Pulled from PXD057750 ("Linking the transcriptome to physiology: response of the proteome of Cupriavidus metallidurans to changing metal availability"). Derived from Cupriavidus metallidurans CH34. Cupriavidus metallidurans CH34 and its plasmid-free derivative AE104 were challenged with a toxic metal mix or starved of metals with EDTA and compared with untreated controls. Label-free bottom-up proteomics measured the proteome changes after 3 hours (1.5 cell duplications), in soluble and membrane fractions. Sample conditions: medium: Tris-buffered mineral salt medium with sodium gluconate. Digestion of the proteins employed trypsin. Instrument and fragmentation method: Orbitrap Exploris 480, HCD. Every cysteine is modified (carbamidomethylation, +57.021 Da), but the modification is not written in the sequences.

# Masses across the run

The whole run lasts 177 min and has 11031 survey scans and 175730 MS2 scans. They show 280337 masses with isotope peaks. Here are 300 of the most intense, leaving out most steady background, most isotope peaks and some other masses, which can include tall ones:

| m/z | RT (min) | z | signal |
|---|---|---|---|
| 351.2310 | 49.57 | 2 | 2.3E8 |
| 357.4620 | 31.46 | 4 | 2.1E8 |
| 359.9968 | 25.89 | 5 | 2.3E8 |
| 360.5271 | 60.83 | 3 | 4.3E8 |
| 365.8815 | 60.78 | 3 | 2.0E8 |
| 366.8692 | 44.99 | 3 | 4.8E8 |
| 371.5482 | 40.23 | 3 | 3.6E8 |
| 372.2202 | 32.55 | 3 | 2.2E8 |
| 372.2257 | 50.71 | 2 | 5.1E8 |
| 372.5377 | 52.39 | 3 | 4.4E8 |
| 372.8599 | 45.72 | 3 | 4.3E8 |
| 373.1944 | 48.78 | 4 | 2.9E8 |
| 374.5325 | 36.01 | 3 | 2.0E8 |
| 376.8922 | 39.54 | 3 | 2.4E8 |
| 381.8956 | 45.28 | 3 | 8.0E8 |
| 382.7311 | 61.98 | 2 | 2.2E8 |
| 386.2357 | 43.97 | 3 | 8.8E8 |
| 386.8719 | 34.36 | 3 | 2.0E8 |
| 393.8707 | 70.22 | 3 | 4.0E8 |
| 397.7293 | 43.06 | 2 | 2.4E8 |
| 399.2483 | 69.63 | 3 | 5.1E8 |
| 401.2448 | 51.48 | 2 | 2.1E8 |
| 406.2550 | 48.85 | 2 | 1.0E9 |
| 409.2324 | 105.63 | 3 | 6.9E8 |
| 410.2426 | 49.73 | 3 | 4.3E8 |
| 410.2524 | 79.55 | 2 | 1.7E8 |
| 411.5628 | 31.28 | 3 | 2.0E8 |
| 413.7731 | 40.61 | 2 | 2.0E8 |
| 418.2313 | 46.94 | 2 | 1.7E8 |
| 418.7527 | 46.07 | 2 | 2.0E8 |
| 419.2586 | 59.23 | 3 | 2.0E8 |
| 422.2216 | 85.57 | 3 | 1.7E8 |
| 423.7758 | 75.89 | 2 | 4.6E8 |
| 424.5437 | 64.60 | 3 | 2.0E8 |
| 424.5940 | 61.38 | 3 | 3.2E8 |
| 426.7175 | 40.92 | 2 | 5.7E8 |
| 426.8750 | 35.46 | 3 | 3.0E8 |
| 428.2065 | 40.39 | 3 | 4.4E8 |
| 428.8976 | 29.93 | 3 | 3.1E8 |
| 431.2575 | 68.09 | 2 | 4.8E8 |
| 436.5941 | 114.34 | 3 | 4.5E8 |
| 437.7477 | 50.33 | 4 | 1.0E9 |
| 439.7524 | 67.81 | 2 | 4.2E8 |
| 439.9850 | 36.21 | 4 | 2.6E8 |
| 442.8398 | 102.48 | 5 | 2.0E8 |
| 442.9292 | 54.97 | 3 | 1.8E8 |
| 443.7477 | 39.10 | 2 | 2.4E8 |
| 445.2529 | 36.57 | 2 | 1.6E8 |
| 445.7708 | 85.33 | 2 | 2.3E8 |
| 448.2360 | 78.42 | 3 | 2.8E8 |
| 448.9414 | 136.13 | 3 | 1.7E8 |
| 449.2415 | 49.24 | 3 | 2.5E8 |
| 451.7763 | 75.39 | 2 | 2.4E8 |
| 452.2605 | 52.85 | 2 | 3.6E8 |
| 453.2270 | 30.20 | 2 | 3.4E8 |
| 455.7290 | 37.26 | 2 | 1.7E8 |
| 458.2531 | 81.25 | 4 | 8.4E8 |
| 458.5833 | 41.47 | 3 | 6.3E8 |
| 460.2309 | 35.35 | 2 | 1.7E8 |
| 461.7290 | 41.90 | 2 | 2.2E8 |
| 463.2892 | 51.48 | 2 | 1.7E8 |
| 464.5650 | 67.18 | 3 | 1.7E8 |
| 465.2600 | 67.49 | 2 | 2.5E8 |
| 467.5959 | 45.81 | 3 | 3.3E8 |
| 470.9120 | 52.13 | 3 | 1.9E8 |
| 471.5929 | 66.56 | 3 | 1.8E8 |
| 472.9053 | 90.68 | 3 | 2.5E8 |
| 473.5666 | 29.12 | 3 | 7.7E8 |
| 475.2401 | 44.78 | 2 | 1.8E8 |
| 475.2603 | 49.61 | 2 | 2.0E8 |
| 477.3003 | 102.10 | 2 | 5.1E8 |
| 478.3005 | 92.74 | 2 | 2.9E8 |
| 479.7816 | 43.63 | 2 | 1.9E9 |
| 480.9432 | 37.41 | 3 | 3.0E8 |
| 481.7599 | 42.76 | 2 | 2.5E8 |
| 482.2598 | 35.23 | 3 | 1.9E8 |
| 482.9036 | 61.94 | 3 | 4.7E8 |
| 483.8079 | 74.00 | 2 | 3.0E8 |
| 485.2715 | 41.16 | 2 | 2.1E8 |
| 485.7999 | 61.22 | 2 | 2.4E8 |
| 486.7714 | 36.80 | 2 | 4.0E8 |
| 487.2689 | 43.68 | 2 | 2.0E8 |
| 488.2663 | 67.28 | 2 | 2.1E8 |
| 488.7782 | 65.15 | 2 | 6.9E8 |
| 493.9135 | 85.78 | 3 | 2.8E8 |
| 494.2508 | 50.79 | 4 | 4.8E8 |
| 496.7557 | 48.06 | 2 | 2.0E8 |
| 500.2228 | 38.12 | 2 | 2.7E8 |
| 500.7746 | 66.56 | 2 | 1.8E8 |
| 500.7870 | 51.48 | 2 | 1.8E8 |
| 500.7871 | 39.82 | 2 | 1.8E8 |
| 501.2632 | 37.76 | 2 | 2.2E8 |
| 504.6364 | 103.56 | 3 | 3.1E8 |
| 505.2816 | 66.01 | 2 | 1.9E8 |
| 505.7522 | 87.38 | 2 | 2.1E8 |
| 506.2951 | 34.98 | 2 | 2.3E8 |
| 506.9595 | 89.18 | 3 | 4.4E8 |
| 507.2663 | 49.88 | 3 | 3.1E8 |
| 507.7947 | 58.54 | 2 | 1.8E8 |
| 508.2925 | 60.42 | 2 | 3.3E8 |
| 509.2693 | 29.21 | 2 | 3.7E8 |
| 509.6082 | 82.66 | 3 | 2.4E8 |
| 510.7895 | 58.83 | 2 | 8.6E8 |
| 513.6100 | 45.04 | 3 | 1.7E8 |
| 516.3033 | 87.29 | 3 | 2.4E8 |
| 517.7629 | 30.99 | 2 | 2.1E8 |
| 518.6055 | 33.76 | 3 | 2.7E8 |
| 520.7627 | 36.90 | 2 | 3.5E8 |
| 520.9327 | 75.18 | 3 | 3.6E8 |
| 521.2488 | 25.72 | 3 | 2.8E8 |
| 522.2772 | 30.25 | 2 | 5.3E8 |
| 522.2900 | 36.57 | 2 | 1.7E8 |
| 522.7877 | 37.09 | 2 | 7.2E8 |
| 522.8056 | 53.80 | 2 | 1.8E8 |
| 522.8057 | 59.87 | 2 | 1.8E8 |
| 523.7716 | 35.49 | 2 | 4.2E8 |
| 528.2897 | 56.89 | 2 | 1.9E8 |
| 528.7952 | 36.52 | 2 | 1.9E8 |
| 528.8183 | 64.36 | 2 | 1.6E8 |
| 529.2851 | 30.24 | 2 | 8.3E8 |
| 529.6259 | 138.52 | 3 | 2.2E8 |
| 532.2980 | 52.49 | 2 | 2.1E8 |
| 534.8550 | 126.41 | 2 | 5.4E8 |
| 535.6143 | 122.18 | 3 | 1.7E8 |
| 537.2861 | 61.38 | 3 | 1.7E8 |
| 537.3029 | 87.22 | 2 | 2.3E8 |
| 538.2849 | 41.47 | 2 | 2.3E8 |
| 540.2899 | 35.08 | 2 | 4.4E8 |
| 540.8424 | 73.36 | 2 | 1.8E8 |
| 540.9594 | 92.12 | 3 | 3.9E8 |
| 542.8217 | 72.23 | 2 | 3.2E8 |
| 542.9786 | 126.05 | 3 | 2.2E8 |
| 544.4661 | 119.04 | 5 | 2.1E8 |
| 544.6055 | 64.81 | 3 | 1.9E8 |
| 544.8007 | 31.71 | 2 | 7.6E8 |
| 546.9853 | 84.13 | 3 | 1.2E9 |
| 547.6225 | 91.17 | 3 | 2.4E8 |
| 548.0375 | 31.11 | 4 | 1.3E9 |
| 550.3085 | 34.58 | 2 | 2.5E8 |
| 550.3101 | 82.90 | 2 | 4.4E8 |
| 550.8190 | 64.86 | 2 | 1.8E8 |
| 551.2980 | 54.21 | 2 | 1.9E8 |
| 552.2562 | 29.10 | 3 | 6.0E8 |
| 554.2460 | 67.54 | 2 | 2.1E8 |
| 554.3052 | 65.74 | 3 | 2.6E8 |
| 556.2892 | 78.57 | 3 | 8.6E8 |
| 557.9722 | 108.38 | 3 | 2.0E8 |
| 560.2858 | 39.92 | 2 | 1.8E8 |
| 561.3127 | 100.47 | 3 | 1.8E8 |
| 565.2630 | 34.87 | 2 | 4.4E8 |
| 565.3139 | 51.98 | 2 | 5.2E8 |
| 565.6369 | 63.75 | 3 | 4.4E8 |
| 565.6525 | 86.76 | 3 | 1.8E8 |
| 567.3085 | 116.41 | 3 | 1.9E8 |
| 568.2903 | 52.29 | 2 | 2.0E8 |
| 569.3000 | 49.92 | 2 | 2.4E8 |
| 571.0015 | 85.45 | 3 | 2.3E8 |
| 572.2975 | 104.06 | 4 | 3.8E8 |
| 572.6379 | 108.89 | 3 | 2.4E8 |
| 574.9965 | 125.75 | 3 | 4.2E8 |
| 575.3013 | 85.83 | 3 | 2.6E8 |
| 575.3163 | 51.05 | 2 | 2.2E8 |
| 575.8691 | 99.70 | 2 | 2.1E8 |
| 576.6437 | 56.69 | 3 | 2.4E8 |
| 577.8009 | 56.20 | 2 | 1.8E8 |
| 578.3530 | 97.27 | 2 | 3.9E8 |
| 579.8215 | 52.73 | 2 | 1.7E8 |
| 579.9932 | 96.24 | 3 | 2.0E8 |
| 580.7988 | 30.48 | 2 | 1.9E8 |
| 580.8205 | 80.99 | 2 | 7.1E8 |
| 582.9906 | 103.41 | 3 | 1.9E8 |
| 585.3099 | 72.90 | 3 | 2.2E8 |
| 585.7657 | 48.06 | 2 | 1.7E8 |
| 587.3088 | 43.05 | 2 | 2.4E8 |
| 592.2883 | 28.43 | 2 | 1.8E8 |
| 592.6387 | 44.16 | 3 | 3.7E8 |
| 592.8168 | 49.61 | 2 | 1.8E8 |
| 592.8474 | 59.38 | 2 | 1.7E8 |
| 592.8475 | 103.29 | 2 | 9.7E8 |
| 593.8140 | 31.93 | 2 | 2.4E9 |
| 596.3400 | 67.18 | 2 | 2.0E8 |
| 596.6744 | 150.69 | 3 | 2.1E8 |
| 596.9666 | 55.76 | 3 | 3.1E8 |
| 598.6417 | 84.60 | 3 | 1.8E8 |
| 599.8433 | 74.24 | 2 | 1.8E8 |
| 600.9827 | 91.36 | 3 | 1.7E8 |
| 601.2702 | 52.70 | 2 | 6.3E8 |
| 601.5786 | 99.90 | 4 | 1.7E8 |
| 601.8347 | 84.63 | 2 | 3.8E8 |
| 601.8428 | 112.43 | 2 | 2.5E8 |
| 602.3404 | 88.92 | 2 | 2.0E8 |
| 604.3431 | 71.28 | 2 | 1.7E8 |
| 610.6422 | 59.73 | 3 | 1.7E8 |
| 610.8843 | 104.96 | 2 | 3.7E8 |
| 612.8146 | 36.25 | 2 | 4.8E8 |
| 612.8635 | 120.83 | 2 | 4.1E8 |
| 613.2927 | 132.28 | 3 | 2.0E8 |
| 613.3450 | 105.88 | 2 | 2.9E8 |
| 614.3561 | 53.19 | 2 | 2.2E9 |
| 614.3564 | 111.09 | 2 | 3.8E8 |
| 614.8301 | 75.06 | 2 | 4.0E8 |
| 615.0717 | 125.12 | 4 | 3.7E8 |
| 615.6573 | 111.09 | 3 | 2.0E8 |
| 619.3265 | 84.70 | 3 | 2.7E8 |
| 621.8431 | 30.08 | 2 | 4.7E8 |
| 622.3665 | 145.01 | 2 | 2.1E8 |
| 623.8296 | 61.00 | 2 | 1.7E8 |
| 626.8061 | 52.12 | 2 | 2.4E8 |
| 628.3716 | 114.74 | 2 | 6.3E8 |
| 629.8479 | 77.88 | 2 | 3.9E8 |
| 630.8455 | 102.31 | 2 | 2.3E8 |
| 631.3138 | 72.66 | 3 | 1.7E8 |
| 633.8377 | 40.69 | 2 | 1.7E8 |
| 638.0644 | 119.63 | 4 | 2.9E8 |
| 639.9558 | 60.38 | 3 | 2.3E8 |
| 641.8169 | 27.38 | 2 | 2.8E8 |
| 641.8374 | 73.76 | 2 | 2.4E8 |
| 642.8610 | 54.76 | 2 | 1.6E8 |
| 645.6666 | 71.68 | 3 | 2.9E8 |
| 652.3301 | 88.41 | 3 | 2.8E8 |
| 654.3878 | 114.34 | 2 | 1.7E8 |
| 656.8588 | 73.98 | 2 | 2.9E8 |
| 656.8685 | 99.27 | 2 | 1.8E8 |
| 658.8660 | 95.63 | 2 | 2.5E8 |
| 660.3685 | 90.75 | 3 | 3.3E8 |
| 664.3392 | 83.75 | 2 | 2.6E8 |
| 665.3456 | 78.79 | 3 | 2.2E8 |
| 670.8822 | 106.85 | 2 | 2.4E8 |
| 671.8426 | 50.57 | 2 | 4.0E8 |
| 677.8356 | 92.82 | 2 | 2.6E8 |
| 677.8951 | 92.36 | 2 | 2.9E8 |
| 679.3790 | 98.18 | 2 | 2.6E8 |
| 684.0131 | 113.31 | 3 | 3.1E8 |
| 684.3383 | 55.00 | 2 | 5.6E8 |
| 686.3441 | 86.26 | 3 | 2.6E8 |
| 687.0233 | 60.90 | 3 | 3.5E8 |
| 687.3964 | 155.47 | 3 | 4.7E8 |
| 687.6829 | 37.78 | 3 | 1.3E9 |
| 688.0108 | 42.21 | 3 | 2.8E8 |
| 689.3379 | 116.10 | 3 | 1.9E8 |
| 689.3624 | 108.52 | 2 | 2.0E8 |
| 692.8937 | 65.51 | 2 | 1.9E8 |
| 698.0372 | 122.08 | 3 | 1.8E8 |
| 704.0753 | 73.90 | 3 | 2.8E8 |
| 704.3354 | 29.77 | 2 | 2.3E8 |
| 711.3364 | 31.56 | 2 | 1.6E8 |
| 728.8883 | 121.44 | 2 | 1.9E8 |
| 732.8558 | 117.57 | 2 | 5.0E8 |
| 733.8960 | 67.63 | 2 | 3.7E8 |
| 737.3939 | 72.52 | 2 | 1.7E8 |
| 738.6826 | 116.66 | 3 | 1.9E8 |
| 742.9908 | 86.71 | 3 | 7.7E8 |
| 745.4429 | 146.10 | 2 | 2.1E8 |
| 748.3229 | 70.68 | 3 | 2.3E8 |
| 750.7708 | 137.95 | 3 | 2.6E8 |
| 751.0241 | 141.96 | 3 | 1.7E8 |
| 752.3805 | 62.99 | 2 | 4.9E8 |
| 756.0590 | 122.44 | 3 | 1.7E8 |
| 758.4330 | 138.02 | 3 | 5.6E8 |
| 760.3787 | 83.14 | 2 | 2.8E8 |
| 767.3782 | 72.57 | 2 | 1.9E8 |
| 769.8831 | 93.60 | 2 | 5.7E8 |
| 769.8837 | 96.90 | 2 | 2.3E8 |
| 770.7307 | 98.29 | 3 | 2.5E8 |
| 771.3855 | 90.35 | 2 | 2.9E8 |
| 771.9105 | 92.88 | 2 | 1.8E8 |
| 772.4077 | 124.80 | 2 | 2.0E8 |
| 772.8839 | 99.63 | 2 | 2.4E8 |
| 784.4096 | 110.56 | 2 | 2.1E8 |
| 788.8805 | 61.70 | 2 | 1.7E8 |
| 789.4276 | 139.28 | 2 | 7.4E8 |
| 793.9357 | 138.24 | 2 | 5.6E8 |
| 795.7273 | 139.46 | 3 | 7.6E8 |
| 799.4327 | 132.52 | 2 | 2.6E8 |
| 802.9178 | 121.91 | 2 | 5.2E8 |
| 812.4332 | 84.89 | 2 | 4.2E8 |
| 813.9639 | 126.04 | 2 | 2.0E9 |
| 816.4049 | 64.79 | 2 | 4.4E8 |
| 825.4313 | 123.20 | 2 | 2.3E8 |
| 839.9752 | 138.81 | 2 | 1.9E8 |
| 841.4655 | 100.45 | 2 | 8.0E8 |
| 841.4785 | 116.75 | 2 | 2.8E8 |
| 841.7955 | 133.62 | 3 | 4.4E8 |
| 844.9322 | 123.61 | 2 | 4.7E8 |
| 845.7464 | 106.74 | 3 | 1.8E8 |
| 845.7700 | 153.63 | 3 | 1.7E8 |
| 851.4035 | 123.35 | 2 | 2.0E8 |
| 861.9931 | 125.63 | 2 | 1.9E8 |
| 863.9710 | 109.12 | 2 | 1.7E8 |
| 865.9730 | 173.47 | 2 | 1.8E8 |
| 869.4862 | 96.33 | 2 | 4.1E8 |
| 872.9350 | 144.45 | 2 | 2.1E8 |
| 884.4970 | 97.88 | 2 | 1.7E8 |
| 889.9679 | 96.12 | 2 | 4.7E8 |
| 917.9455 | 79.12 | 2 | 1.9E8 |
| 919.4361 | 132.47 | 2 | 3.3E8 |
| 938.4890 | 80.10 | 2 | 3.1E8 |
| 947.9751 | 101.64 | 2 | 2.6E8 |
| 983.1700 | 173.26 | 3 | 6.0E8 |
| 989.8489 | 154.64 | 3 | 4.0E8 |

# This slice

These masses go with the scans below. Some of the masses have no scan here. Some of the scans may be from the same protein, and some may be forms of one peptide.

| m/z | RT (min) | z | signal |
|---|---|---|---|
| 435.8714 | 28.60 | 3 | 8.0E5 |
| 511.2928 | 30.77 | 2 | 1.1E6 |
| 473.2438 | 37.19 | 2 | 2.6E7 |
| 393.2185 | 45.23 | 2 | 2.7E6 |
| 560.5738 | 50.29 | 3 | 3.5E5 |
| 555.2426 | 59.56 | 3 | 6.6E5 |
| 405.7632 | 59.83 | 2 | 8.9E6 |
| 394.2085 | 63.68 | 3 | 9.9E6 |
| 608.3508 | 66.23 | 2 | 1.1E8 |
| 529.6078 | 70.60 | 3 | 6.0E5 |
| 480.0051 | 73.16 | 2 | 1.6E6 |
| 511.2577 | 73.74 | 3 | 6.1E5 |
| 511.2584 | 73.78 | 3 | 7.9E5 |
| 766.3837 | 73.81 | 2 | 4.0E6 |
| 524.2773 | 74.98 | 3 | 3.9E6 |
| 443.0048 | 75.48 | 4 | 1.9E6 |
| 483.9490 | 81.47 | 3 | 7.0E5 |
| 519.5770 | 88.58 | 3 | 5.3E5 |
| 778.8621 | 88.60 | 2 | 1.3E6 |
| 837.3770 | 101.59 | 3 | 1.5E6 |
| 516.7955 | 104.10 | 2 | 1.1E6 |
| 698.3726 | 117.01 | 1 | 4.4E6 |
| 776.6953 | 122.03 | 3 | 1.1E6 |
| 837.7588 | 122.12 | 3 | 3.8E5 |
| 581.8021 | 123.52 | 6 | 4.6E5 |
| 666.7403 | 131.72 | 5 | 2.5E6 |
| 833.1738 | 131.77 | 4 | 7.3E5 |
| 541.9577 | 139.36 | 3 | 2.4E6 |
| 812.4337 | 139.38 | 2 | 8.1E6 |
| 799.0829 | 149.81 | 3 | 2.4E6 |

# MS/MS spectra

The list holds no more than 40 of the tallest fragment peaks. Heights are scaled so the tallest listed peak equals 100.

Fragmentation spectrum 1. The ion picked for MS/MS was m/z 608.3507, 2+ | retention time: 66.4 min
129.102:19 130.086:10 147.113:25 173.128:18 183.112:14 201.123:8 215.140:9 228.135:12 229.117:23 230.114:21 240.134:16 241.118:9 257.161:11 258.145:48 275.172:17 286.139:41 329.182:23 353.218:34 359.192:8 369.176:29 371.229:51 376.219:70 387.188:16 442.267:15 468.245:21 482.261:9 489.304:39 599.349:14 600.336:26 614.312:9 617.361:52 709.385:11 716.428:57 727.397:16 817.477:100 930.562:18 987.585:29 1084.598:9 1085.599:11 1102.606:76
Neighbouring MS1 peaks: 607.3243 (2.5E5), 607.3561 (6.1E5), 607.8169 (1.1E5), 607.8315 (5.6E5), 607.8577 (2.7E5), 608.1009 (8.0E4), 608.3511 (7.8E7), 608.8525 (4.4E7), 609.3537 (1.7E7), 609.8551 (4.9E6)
Peak identities: no assignments
Peptide: unidentified

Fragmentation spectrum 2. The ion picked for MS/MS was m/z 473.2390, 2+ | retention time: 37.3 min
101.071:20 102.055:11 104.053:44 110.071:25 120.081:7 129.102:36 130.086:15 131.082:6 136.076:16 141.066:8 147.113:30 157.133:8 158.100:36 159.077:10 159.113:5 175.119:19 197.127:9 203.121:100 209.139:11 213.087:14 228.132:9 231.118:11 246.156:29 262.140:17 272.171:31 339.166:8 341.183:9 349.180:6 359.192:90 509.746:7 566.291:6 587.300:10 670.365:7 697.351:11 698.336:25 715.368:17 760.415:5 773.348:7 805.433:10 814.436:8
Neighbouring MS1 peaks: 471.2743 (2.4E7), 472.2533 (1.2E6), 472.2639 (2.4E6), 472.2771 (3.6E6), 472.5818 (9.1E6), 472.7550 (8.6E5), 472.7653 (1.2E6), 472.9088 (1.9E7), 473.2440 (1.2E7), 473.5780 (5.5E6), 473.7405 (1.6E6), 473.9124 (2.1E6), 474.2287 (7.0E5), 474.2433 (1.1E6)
Peak identities: Imm-Q at 101.071 | Imm-M at 104.053 | y1-H2O at 129.102 | y1-NH3 at 130.086 | y1 at 147.113 | a2 at 203.121 | int(DP) at 213.087 | int(VQ) at 228.132 | b2 at 231.118 | y2 at 262.140 | y3-H2O at 341.183 | y6-H2O^2+ at 349.180 | y3 at 359.192 | y5 at 587.300 | y6-H2O at 697.351 | y6-NH3 at 698.336 | y6 at 715.368 | y7 at 814.436
Peptide: MVQLDPDK (99%)

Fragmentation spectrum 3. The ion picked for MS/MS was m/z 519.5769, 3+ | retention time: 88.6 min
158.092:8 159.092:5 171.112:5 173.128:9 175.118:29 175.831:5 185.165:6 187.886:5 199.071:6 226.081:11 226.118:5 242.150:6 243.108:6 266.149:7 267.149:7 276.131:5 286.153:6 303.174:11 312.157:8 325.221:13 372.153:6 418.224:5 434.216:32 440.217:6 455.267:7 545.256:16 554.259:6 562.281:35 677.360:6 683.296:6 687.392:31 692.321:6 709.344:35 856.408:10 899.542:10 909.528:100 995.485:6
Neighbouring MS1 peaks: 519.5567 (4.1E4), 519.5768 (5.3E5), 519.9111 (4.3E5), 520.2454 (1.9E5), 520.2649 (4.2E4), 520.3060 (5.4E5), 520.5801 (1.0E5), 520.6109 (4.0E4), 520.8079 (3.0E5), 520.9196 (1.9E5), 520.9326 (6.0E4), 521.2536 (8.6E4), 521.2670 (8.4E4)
Peak identities: y1-NH3 at 158.092 | y1 at 175.118 | b2-H2O at 199.071 | int(IQ) at 242.150 | int(QN) at 243.108 | int(FQ) at 276.131 | y2-NH3 at 286.153 | y2 at 303.174 | b3-H2O at 312.157 | y3 at 434.216 | b4-H2O at 440.217 | b5-H2O at 554.259 | y4 at 562.281 | b6-H2O at 683.296 | y5-NH3 at 692.321 | y5 at 709.344 | y6 at 856.408
Peptide: ESIQNEFFQMQR (99%)

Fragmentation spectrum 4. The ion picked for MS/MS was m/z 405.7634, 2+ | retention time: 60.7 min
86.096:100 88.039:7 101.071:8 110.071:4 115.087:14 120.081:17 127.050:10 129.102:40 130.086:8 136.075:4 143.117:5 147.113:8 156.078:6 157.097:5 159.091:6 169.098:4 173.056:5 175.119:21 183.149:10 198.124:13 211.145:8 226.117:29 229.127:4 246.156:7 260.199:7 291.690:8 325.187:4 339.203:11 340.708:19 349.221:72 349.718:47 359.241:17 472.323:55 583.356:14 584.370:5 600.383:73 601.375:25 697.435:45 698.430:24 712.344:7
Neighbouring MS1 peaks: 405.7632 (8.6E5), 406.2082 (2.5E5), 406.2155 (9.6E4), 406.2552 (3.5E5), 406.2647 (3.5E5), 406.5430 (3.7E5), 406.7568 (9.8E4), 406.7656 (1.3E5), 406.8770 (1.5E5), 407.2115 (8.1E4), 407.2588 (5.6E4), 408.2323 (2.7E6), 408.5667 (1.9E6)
Peak identities: Imm-L/I at 86.096 | Imm-Q at 101.071 | y1 at 175.119 | a2 at 183.149 | int(PQ-CO) at 198.124 | b2 at 211.145 | int(PQ) at 226.117 | y2-NH3 at 229.127 | y2 at 246.156 | b3 at 339.203 | y6-NH3^2+ at 340.708 | y6^2+ at 349.221 | y3 at 359.241 | y4 at 472.323 | y5-NH3 at 583.356 | y5 at 600.383 | y6 at 697.435
Peptide: IPQLLAR (99%)

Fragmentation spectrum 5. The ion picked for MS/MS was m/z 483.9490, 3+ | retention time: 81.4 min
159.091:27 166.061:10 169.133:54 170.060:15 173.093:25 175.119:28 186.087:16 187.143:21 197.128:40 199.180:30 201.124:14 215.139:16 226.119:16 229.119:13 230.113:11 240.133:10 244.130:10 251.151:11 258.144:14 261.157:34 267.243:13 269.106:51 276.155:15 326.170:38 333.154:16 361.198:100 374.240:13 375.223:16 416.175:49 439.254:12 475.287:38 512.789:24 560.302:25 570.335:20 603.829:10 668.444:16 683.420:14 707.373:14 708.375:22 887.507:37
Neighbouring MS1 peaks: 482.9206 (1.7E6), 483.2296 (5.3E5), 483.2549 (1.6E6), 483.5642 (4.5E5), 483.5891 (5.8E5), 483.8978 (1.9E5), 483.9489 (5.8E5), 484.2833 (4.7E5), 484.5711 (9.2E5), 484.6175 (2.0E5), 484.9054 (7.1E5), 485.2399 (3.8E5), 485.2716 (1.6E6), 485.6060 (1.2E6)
Peak identities: a2 at 199.180 | y2 at 230.113 | y9^2+ at 512.789 | y5 at 570.335 | y11-NH3^2+ at 603.829 | y6 at 683.420 | y8 at 887.507
Peptide: ILQAHGFLALRPN (85%)

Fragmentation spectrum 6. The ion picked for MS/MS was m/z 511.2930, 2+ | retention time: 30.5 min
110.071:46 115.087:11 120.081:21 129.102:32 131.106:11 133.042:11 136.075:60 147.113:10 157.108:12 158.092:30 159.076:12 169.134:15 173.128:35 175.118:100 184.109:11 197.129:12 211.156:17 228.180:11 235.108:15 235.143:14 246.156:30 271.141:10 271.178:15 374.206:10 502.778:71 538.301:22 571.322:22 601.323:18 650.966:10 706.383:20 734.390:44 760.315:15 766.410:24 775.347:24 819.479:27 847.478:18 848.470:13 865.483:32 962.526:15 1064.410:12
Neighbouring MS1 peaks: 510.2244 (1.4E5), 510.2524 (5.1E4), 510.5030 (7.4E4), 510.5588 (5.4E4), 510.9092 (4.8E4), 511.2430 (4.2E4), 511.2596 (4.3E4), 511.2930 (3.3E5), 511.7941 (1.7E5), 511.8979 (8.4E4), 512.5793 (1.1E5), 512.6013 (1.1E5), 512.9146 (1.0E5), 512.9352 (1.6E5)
Peak identities: Imm-Y at 136.075 | y1-H2O at 157.108 | y1-NH3 at 158.092 | y1 at 175.118 | a2 at 228.180 | y2-NH3 at 271.178 | p-NH3^2+ at 502.778 | y4 at 538.301 | b5 at 571.322 | b6 at 734.390 | y6 at 766.410 | a7 at 819.479 | b7 at 847.478 | y7-NH3 at 848.470 | y7 at 865.483
Peptide: RVVESYLR (99%)

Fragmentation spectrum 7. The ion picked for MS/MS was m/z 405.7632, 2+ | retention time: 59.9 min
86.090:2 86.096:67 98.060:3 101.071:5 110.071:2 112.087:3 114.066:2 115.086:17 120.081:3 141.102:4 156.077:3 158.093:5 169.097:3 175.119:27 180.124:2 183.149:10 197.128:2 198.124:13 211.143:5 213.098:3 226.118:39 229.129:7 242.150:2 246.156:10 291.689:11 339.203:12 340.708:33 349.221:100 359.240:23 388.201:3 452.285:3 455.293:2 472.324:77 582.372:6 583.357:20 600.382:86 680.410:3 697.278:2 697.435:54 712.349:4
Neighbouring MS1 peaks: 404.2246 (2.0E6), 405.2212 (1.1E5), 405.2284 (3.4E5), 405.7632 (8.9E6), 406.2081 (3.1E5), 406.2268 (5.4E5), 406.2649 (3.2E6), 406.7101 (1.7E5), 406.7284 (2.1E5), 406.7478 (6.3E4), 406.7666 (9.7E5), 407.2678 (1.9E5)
Same precursor as scan 4. Shared peaks include that scan's b3, y1, y2, y3, y4, y5, y6 and y6^2+.
Peak identities: Imm-L/I at 86.096 | Imm-Q at 101.071 | Imm-R-NH3 at 112.087 | y1-NH3 at 158.093 | y1 at 175.119 | a2 at 183.149 | int(PQ-CO) at 198.124 | b2 at 211.143 | int(PQ) at 226.118 | y2-NH3 at 229.129 | int(QL) at 242.150 | y2 at 246.156 | b3 at 339.203 | y6-NH3^2+ at 340.708 | y6^2+ at 349.221 | y3 at 359.240 | b4 at 452.285 | y4-NH3 at 455.293 | y4 at 472.324 | y5-NH3 at 583.357 | y5 at 600.382 | y6-NH3 at 680.410 | y6 at 697.435
Peptide: IPQLLAR (99%)

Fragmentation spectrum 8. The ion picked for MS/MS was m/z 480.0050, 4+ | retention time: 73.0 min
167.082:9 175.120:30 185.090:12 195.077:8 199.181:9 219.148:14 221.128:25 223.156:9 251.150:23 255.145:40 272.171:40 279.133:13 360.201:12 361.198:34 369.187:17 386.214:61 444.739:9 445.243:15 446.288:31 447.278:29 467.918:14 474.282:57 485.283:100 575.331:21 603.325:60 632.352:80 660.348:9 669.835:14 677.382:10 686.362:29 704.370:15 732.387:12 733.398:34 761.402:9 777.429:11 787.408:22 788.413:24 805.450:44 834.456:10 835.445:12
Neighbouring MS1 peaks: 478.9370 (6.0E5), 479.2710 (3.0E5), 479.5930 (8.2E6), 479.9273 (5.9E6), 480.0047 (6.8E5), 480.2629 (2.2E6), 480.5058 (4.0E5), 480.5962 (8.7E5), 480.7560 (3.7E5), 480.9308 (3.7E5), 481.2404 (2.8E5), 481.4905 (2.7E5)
Peak identities: y1 at 175.120 | y2-NH3 at 255.145 | y2 at 272.171 | y3-NH3 at 369.187 | y3 at 386.214 | y4 at 485.283 | y5 at 632.352 | y6 at 733.398
Peptide: LNARQAESGEKTFVNPR (90%)

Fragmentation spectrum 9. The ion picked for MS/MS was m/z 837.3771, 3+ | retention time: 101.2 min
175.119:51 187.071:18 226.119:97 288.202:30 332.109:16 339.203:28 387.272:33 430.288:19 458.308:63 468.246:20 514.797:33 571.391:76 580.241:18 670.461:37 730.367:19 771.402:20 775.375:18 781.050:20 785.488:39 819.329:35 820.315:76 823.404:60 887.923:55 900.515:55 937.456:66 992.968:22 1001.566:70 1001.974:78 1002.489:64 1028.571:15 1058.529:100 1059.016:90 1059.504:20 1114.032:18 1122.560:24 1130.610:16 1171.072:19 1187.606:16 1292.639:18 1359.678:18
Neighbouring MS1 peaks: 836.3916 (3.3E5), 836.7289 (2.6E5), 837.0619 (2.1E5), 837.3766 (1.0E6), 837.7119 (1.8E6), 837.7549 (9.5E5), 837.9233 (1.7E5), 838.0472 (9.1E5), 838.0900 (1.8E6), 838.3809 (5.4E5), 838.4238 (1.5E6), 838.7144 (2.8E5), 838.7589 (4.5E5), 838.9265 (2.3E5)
Peak identities: y1 at 175.119 | y2 at 288.202 | int(TDD) at 332.109 | y3 at 387.272 | y4 at 458.308 | y5 at 571.391 | y6 at 670.461 | y7 at 785.488 | y8 at 900.515 | y9 at 1001.566 | y10 at 1130.610 | y13 at 1359.678
Peptide: GVGQSEGEYDEGN[Deamidated]GETDDVLAVIR (90%)

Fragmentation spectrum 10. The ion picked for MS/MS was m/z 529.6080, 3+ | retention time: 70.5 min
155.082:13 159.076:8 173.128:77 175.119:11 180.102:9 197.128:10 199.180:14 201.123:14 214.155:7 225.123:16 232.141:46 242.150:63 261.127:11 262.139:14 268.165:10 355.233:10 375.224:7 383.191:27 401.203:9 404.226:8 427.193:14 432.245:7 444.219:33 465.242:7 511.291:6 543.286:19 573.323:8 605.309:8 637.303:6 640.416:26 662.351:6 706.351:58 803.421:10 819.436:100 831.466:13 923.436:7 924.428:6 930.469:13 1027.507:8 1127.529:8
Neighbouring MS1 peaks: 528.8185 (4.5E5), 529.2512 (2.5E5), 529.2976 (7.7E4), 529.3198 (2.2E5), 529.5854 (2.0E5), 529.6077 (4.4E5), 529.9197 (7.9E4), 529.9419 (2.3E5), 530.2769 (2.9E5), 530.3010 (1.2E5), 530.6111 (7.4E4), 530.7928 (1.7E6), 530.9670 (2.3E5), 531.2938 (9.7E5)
Peak identities: a2 at 173.128 | b2 at 201.123 | y11-CH4SO^2+ at 605.309 | y11^2+ at 637.303 | y7 at 803.421 | y8-NH3 at 923.436 | y9 at 1027.507 | b10 at 1127.529
Peptide: TVIM[Oxidation]VSHDIDEAIK (90%)

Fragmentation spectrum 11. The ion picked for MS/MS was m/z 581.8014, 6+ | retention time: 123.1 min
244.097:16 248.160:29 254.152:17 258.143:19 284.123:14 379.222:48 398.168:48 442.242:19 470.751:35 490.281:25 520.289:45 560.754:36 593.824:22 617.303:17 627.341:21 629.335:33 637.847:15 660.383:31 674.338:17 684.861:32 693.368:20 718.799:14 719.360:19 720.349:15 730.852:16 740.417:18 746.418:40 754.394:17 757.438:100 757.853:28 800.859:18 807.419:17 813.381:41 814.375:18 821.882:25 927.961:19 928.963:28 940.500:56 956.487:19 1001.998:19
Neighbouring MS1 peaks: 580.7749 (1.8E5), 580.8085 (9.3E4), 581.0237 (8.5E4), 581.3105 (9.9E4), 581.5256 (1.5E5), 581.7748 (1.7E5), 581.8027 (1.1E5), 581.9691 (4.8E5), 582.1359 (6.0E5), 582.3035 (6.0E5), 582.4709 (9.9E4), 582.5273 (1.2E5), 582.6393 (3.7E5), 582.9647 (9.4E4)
Peak identities: int(PDA) at 284.123 | int(PAND) at 398.168 | y7^2+ at 442.242 | y8^2+ at 470.751 | y9^2+ at 520.289 | y10^2+ at 593.824 | y11^2+ at 629.335 | y12-NH3^2+ at 684.861 | y12^2+ at 693.368 | y6 at 746.418 | y14-H2O^2+ at 807.419 | b17^2+ at 927.961 | y8 at 940.500
Peptide: LVQFDHPDALLAHPANDFVQAFVGHDNTLKR (90%)

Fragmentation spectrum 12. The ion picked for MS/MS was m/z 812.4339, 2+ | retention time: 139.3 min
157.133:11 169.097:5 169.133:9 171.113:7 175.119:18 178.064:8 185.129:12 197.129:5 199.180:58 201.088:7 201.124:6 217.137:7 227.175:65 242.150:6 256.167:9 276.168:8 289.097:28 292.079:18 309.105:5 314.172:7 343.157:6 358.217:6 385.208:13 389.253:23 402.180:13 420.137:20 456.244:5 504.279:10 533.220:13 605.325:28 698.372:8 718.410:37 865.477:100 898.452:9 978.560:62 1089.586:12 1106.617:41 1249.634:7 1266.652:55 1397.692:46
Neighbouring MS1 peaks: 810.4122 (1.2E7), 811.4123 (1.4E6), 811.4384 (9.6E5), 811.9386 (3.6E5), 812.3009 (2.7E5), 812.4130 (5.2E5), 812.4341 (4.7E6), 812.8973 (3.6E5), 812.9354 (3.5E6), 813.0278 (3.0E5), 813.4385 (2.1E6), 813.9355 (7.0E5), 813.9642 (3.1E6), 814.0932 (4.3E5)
Peak identities: y1 at 175.119 | a2 at 199.180 | b2 at 227.175 | int(QI) at 242.150 | y2 at 276.168 | int(CQ) at 289.097 | int(MC) at 292.079 | b3 at 358.217 | y3 at 389.253 | int(CQI) at 402.180 | int(MCQ) at 420.137 | y4 at 504.279 | int(LMCQ) at 533.220 | y5 at 605.325 | y6 at 718.410 | y7 at 865.477 | y8 at 978.560 | y9-NH3 at 1089.586 | y9 at 1106.617 | y10-NH3 at 1249.634 | y10 at 1266.652 | y11 at 1397.692
Peptide: ILMCQIFLTDITR (99%)

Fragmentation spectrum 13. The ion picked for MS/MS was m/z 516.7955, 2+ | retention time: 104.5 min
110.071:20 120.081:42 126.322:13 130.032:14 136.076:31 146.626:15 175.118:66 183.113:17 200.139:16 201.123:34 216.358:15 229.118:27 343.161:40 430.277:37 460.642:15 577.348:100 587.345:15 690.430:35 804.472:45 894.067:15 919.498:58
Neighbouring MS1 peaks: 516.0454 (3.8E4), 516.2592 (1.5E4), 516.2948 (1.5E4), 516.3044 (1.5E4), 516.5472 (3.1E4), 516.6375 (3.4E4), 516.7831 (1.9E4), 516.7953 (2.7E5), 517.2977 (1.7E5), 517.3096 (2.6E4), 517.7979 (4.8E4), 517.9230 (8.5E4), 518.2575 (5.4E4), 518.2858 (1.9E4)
Peak identities: Imm-F at 120.081 | y1 at 175.118 | a2 at 201.123 | b2 at 229.118 | b3 at 343.161 | y4 at 430.277 | y5 at 577.348 | y6 at 690.430 | y7 at 804.472 | y8 at 919.498
Peptide: IDNIFAALR (99%)

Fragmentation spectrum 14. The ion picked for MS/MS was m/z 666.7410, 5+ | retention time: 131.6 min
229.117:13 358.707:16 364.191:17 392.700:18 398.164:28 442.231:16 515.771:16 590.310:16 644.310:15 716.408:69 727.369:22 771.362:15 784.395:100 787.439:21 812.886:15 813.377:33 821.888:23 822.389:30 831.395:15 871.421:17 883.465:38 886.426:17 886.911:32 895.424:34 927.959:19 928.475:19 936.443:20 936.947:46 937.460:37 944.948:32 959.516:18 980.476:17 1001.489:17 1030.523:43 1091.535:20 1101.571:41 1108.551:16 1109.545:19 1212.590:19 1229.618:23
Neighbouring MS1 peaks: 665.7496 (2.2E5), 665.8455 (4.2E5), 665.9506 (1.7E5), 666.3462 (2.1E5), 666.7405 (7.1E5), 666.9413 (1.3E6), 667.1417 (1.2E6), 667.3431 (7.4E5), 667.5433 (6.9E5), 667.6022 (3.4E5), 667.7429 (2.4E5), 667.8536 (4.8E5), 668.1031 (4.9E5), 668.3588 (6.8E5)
Compared with scan 11, the neutral mass is about 156.10 Da lighter. The peaks in common include scan 11's b17^2+. Shifted by that mass, divided by the ion's charge: scan 11's y6 to 590.310 (y5 here), y7^2+ to 364.191 (y6^2+ here), y8 to 784.395 (y7 here), y8^2+ to 392.700 (y7^2+ here), y9^2+ to 442.231 (y8^2+ here).
Peak identities: y6^2+ at 364.191 | y7^2+ at 392.700 | int(PAND) at 398.164 | y8^2+ at 442.231 | y9^2+ at 515.771 | y5 at 590.310 | y6 at 727.369 | y7 at 784.395 | y8 at 883.465 | b17^2+ at 927.959 | y17^2+ at 936.947 | b18^2+ at 1001.489 | y9 at 1030.523 | y10 at 1101.571 | y11-NH3 at 1212.590 | y11 at 1229.618
Peptide: LVQFDHPDALLAHPANDFVQAFVGHDNTLK (90%)

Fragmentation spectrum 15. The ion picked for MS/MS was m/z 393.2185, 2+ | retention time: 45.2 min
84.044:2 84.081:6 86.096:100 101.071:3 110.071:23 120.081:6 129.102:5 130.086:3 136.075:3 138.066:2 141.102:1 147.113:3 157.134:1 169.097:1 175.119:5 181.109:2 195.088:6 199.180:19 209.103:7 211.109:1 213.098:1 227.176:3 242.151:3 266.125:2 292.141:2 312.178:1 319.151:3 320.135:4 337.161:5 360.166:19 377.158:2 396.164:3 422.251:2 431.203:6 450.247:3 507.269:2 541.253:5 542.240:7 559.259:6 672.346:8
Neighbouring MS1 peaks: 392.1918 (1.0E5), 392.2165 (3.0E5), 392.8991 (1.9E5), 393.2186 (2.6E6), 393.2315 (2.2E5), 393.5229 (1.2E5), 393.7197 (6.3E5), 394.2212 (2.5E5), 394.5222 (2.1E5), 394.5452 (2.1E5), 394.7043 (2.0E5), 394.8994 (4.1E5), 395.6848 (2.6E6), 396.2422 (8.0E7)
Peak identities: Imm-Q-NH3 at 84.044 | Imm-L/I at 86.096 | Imm-Q at 101.071 | Imm-H at 110.071 | Imm-F at 120.081 | int(AH-CO) at 181.109 | int(HG) at 195.088 | a2 at 199.180 | int(AH) at 209.103 | b2 at 227.176 | int(LQ) at 242.151 | int(AHG) at 266.125 | int(QAH) at 337.161 | y3 at 360.166 | y4 at 431.203 | int(LQAH) at 450.247 | y5-NH3 at 542.240 | y5 at 559.259 | y6 at 672.346
Peptide: ILQAHGF (95%)

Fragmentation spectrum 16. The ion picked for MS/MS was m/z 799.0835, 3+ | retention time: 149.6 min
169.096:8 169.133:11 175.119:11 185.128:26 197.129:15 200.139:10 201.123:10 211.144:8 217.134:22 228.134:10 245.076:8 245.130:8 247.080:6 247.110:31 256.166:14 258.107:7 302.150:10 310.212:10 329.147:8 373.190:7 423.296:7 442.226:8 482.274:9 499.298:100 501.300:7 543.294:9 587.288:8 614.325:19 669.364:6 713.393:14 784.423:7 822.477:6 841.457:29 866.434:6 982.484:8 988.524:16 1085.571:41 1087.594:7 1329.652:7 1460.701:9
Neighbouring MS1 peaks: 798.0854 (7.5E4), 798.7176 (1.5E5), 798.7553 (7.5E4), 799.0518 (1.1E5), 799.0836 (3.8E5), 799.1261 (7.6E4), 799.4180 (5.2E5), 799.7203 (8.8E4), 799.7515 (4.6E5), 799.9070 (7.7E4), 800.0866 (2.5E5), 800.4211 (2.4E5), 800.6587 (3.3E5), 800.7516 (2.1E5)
Peak identities: int(AP) at 169.096 | int(PV-CO) at 169.133 | y1 at 175.119 | b2 at 185.128 | int(PV) at 197.129 | int(IN-CO) at 200.139 | int(PI) at 211.144 | int(IN) at 228.134 | int(DE) at 245.076 | int(LM) at 245.130 | b3 at 256.166 | int(AAD) at 258.107 | int(PFG) at 302.150 | int(PVL) at 310.212 | int(AADA) at 329.147 | int(PFGA) at 373.190 | int(PVLL) at 423.296 | b5 at 442.226 | y4-NH3 at 482.274 | y4 at 499.298 | y10^2+ at 543.294 | y5 at 614.325 | int(PVLLMD) at 669.364 | y6 at 713.393 | y7 at 784.423 | b9 at 822.477 | y8 at 841.457 | y9 at 988.524 | y10 at 1085.571 | y12 at 1329.652 | y13 at 1460.701
Peptide: ALAADAPVLLMDEPFGAVDPINR (99%)

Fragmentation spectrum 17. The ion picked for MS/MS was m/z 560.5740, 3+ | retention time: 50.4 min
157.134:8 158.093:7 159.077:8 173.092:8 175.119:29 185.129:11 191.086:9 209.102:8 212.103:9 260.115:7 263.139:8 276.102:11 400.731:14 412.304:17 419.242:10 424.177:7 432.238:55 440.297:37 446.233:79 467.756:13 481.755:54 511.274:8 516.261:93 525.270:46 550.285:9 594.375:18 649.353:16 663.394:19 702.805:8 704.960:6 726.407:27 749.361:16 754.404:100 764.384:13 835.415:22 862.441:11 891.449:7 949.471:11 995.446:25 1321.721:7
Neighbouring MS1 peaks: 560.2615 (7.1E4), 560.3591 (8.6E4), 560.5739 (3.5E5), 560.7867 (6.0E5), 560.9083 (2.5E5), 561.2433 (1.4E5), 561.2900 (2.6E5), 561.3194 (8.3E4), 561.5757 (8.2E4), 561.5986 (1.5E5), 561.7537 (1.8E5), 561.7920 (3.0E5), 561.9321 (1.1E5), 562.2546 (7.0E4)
Peak identities: b3-CH4SO at 212.103 | y2 at 263.139 | b3 at 276.102 | y3 at 419.242 | y4 at 550.285 | y5 at 649.353 | y6 at 764.384 | y7 at 835.415 | y8 at 995.446
Peptide: GAM[Oxidation]ASGGHCADVMRPF (90%)

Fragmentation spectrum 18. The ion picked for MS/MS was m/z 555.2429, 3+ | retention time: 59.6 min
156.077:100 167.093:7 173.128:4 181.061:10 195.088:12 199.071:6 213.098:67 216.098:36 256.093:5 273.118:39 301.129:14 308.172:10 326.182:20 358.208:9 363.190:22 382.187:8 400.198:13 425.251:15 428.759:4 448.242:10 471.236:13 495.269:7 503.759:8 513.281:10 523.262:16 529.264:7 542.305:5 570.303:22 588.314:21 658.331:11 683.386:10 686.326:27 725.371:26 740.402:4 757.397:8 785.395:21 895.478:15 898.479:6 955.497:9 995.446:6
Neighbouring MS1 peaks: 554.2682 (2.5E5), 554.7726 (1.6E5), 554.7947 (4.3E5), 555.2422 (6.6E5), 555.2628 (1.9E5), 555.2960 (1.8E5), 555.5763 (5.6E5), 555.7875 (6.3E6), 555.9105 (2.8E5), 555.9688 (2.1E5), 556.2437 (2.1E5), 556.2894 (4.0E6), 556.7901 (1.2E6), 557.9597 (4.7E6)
Peak identities: y8 at 995.446
Peptide: GAMASGGHCADVMRPF (60%)

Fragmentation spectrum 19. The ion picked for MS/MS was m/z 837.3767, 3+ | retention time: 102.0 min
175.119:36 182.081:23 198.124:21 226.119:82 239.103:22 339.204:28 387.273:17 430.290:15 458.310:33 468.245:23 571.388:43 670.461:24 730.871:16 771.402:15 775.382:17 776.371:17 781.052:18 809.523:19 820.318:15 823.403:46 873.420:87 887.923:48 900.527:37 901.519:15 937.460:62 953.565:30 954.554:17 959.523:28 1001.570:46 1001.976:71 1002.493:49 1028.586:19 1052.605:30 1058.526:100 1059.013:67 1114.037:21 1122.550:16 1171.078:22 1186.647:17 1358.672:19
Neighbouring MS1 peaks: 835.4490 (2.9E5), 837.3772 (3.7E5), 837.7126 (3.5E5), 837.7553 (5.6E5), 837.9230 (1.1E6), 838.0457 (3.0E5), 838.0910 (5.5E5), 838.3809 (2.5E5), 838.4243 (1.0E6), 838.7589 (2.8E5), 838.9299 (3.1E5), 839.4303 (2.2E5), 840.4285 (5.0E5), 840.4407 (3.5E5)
The same precursor as scan 9. The peaks in common include scan 9's y1, y3, y4, y5, y6, y8 and y9.
Peak identities: y1 at 175.119 | y3 at 387.273 | y4 at 458.310 | y5 at 571.388 | y6 at 670.461 | y8 at 900.527 | y9 at 1001.570
Peptide: GVGQSEGEYDEGN[Deamidated]GETDDVLAVIR (80%); GVGQ[Deamidated]SEGEYDEGNGETDDVLAVIR (10%)

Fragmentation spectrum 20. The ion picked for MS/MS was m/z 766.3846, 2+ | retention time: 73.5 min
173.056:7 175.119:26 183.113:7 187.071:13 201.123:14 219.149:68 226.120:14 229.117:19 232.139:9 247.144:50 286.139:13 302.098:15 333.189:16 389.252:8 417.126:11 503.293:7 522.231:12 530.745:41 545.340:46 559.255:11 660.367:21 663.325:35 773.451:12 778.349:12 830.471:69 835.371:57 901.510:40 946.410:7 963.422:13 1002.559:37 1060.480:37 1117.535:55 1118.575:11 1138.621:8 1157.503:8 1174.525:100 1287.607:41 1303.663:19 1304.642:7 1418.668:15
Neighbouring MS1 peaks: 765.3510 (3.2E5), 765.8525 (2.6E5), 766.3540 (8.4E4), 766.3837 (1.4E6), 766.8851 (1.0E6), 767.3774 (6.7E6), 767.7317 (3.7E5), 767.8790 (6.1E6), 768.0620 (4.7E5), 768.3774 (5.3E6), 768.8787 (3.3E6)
Peak identities: y1 at 175.119 | a2 at 201.123 | b2 at 229.117 | b3 at 286.139 | int(DGE) at 302.098 | y3 at 389.252 | int(DGED) at 417.126 | y5 at 545.340 | y6 at 660.367 | y7 at 773.451 | y8 at 830.471 | y9 at 901.510 | y10 at 1002.559 | y14 at 1418.668
Peptide: IDGEDTAGLDGVTLR (99%)
Apparently also in the isolation window: FVIGGPQGDCGLTGR [z=2] - y2 at 232.139 | b2 at 247.144 | y3 at 333.189 | y5 at 503.293 | y6 at 663.325 | y7 at 778.349 | y8 at 835.371 | y10 at 1060.480 | y12 at 1174.525 | y13 at 1287.607

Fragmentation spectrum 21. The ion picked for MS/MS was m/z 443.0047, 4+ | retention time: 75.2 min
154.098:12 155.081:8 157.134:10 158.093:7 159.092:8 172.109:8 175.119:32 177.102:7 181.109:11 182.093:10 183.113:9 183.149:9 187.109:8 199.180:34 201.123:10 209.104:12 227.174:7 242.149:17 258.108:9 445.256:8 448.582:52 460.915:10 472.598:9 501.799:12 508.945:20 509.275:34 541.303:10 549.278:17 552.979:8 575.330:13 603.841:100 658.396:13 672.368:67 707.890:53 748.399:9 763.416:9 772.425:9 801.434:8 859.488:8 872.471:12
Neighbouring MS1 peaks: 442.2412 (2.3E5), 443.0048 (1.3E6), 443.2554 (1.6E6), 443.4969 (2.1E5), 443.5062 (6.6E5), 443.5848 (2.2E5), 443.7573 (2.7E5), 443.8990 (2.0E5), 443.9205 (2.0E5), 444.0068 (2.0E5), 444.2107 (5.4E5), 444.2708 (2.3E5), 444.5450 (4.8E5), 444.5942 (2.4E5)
Peak identities: y1-NH3 at 158.093 | y1 at 175.119 | int(AH-CO) at 181.109 | a2 at 199.180 | int(AH) at 209.104 | b2 at 227.174 | int(LQ) at 242.149 | y7^2+ at 445.256 | y11^3+ at 448.582 | y8^2+ at 501.799 | y4 at 549.278 | y9^2+ at 575.330 | y10^2+ at 603.841 | y11^2+ at 672.368 | y12^2+ at 707.890 | y6-NH3 at 801.434 | y7-NH3 at 872.471
Peptide: ILQAHGFLALRPNYR (99%)

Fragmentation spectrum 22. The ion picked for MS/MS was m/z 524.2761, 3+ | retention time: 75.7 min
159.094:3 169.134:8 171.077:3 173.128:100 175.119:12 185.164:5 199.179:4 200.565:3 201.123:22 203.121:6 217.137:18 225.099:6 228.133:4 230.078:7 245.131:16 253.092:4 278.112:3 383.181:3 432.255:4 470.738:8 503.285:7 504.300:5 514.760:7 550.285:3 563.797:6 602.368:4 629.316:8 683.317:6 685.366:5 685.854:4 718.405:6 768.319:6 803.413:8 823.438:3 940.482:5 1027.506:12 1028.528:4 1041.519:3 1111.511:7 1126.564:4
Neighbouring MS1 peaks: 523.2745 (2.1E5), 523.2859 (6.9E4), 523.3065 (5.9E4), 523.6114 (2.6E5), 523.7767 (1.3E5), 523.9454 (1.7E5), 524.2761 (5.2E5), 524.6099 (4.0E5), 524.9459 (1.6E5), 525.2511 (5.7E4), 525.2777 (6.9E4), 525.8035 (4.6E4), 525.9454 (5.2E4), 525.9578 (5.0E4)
Compared with scan 10, the neutral mass is about 16.00 Da lighter. Shared peaks include scan 10's b2, y7 and y9. Moved by the same mass, divided by the ion's charge: that scan's y11^2+ to 629.316.
Peak identities: a2 at 173.128 | b2 at 201.123 | int(IM-CO) at 217.137 | int(SH) at 225.099 | int(IM) at 245.131 | int(HD) at 253.092 | y8^2+ at 470.738 | y10^2+ at 563.797 | y11^2+ at 629.316 | y12^2+ at 685.854 | y7 at 803.413 | y8 at 940.482 | y9 at 1027.506 | y10 at 1126.564
Peptide: TVIMVSHDIDEAIK (90%)

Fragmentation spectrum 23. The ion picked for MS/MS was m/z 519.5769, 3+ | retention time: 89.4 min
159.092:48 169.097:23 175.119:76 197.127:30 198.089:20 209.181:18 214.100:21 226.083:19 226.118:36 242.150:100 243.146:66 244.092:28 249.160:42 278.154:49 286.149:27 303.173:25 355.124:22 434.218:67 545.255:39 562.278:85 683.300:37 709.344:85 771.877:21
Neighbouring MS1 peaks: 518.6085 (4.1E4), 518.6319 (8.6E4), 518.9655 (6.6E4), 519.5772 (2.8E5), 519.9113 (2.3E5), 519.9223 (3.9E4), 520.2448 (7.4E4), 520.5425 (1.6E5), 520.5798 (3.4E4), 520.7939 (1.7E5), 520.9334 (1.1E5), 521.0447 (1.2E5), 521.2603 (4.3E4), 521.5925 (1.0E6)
The same precursor as scan 3. Recurring here: that scan's y1, y3, y4 and y5.
Peak identities: y1 at 175.119 | int(NE-H2O) at 226.083 | int(IQ) at 242.150 | int(NE) at 244.092 | y2-NH3 at 286.149 | y3 at 434.218 | y4-NH3 at 545.255 | y4 at 562.278 | b6-H2O at 683.300 | y5 at 709.344
Peptide: ESIQNEFFQMQR (90%)

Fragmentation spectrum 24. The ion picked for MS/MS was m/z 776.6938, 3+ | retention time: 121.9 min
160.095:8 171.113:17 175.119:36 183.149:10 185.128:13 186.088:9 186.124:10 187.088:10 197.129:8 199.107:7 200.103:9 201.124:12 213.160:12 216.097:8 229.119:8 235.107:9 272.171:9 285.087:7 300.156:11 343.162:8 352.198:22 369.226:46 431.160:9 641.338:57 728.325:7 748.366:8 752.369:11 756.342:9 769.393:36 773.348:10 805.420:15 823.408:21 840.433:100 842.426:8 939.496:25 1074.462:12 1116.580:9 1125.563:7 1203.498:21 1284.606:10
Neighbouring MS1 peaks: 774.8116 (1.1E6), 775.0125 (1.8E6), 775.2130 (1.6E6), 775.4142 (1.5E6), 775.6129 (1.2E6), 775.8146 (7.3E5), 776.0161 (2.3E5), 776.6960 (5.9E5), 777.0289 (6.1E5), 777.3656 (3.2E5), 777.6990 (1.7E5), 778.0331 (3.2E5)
Peak identities: b2 at 171.113 | y1 at 175.119 | int(QG) at 186.088 | int(TP) at 199.107 | int(AQ) at 200.103 | int(EV-CO) at 201.124 | int(NT) at 216.097 | int(EV) at 229.119 | y2 at 272.171 | b3 at 300.156 | int(NEV) at 343.162 | y3-NH3 at 352.198 | y3 at 369.226 | y6 at 641.338 | y7-NH3 at 752.369 | y7 at 769.393 | b7 at 773.348 | y8-NH3 at 823.408 | y8 at 840.433 | y9 at 939.496 | b9 at 1074.462 | b10 at 1203.498
Peptide: IGEMNEVWDEWVAQGNTPPR (99%)

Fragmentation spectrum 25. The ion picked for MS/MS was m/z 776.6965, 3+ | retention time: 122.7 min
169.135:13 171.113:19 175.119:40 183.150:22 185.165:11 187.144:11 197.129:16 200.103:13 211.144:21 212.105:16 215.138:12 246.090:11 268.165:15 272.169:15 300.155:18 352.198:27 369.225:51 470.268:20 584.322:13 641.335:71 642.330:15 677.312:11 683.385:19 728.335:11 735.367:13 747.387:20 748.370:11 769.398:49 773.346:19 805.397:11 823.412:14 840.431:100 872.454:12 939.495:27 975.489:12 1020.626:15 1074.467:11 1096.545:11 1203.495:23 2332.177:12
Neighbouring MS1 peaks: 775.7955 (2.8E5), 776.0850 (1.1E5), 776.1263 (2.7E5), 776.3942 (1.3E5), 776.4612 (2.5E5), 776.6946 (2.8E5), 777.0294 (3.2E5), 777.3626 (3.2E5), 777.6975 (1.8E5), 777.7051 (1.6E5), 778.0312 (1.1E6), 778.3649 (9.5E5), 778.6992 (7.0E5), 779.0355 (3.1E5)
The same precursor as scan 24. Recurring here: scan 24's b10, y1, y2, y3, y6, y7, y8 and y9.
Peak identities: b2 at 171.113 | y1 at 175.119 | int(AQ) at 200.103 | int(MN) at 246.090 | y2 at 272.169 | b3 at 300.155 | y3-NH3 at 352.198 | y3 at 369.225 | y4 at 470.268 | y5 at 584.322 | y6 at 641.335 | y7 at 769.398 | b7 at 773.346 | y8-NH3 at 823.412 | y8 at 840.431 | y9 at 939.495 | b9 at 1074.467 | b10 at 1203.495
Peptide: IGEMNEVWDEWVAQGNTPPR (99%)

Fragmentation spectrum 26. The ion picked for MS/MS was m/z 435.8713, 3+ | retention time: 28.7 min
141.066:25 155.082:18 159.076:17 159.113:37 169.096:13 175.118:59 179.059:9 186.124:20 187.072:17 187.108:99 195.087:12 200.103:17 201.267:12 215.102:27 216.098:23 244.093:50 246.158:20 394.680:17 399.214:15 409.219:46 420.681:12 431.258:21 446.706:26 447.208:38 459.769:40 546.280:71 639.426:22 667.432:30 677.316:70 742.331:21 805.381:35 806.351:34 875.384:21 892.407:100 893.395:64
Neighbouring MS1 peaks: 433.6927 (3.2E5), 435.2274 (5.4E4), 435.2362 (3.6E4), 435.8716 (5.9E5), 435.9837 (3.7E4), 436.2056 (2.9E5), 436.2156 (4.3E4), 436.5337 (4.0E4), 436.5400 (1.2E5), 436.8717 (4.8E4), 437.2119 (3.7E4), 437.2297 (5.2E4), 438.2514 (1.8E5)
Peak identities: no assignments
Peptide: unassigned

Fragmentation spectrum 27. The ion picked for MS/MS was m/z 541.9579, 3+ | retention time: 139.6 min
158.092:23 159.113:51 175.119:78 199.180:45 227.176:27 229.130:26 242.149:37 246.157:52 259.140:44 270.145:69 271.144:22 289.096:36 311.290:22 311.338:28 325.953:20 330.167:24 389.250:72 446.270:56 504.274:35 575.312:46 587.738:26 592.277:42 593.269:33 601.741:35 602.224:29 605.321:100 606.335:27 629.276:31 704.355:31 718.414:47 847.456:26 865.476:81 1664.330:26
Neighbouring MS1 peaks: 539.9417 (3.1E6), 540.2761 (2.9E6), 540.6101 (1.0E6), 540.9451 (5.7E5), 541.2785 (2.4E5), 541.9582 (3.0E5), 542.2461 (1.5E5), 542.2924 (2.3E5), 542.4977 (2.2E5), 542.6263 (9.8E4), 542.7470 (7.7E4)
Same neutral mass as scan 12, at another charge and at about the same time. Shared peaks include scan 12's b2, y1, y3, y4, y5, y6 and y7.
Peak identities: y1-NH3 at 158.092 | y1 at 175.119 | a2 at 199.180 | b2 at 227.176 | int(QI) at 242.149 | y2-NH3 at 259.140 | int(CQ) at 289.096 | int(LTD) at 330.167 | y3 at 389.250 | y4 at 504.274 | y5 at 605.321 | b5-NH3 at 629.276 | y6 at 718.414 | y7-H2O at 847.456 | y7 at 865.476
Peptide: ILMCQIFLTDITR (99%)

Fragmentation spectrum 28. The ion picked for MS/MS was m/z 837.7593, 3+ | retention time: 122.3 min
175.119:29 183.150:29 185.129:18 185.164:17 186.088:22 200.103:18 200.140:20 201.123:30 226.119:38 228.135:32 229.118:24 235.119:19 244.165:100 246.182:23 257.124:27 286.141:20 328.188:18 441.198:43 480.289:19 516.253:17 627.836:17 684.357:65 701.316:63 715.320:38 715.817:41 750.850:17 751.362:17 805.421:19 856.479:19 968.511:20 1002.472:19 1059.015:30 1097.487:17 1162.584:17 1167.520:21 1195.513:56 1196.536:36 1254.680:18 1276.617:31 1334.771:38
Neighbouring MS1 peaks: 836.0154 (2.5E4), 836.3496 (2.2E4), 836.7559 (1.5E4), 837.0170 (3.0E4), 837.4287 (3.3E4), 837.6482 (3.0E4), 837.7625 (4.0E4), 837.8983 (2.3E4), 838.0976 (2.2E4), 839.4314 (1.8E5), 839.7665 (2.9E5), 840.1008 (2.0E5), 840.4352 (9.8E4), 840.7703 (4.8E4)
Peak identities: b2 at 201.123 | y2 at 244.165 | y6 at 684.357 | y9 at 968.511
Peptide: LSEYAVYN[Deamidated]GVVYLAGQVPEVDPK (35%)

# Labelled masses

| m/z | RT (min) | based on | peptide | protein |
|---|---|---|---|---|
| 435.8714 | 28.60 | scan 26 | unlabelled | - |
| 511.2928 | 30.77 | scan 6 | RVVESYLR | Hydrolase of the alpha/beta superfamily (Q1LBM0) |
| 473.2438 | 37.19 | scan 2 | MVQLDPDK | Quaternary amine transport ATP-binding protein (Q1LQ88) |
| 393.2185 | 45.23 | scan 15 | ILQAHGF | Hydrolase of the alpha/beta superfamily (Q1LBM0) |
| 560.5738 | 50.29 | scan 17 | GAM[Oxidation]ASGGHCADVMRPF | Quaternary amine transport ATP-binding protein (Q1LQ88) |
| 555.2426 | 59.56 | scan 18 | GAMASGGHCADVMRPF (uncertain) | Quaternary amine transport ATP-binding protein (Q1LQ88), if the peptide is right |
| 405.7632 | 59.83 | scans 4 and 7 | IPQLLAR | Hydrolase of the alpha/beta superfamily (Q1LBM0) |
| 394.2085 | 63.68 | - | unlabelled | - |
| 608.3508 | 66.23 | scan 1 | unlabelled | - |
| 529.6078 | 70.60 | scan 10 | TVIM[Oxidation]VSHDIDEAIK | Quaternary amine transport ATP-binding protein (Q1LQ88) |
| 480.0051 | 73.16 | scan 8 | LNARQAESGEKTFVNPR | - |
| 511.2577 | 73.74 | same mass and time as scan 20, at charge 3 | IDGEDTAGLDGVTLR | Quaternary amine transport ATP-binding protein (Q1LQ88) |
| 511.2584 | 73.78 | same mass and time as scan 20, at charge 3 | IDGEDTAGLDGVTLR | Quaternary amine transport ATP-binding protein (Q1LQ88) |
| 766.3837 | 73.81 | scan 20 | IDGEDTAGLDGVTLR | Quaternary amine transport ATP-binding protein (Q1LQ88) |
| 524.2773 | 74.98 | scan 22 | TVIMVSHDIDEAIK | Quaternary amine transport ATP-binding protein (Q1LQ88) |
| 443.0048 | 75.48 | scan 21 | ILQAHGFLALRPNYR | Hydrolase of the alpha/beta superfamily (Q1LBM0) |
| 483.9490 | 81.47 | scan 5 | ILQAHGFLALRPN | Hydrolase of the alpha/beta superfamily (Q1LBM0) |
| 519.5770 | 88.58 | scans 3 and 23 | ESIQNEFFQMQR | Quaternary amine transport ATP-binding protein (Q1LQ88) |
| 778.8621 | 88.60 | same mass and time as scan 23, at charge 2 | ESIQNEFFQMQR | Quaternary amine transport ATP-binding protein (Q1LQ88) |
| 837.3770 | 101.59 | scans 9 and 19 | GVGQSEGEYDEGN[Deamidated]GETDDVLAVIR | Hydrolase of the alpha/beta superfamily (Q1LBM0) |
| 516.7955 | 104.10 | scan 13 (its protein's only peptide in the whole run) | IDNIFAALR | ttcA (rests on one peptide) |
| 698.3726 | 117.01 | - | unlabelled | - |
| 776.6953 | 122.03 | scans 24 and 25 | IGEMNEVWDEWVAQGNTPPR | RidA family protein (Q1LP82) |
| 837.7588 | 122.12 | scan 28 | LSEYAVYN[Deamidated]GVVYLAGQVPEVDPK (only a guess) | RidA family protein (Q1LP82), if the peptide is right |
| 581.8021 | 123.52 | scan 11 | LVQFDHPDALLAHPANDFVQAFVGHDNTLKR | Quaternary amine transport ATP-binding protein (Q1LQ88) |
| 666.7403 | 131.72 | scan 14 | LVQFDHPDALLAHPANDFVQAFVGHDNTLK | Quaternary amine transport ATP-binding protein (Q1LQ88) |
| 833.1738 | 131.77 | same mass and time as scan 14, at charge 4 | LVQFDHPDALLAHPANDFVQAFVGHDNTLK | Quaternary amine transport ATP-binding protein (Q1LQ88) |
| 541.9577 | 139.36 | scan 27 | ILMCQIFLTDITR | RidA family protein (Q1LP82) |
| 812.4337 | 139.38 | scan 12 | ILMCQIFLTDITR | RidA family protein (Q1LP82) |
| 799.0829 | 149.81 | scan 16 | ALAADAPVLLMDEPFGAVDPINR | Quaternary amine transport ATP-binding protein (Q1LQ88) |

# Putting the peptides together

- Scans 2, 3, 10, 11, 14, 16, 17, 20, 22 and 23: 8 peptides of Quaternary amine transport ATP-binding protein (Rmet_0802, Q1LQ88). These scans cover residues 65-79, 125-132, 154-188, 193-206, 219-249 and 306-321 of its 398 residues. Scan 18 may belong here too.
- Scans 4, 5, 6, 7, 9, 15, 19 and 21: 6 peptides of Hydrolase of the alpha/beta superfamily (Rmet_5597, Q1LBM0). These scans cover residues 70-115 and 226-233 of its 237 residues.
- Scans 12, 24, 25 and 27: 2 peptides of RidA family protein (Rmet_1158, Q1LP82). These scans cover residues 65-97 of its 120 residues. Scan 28 may belong here too.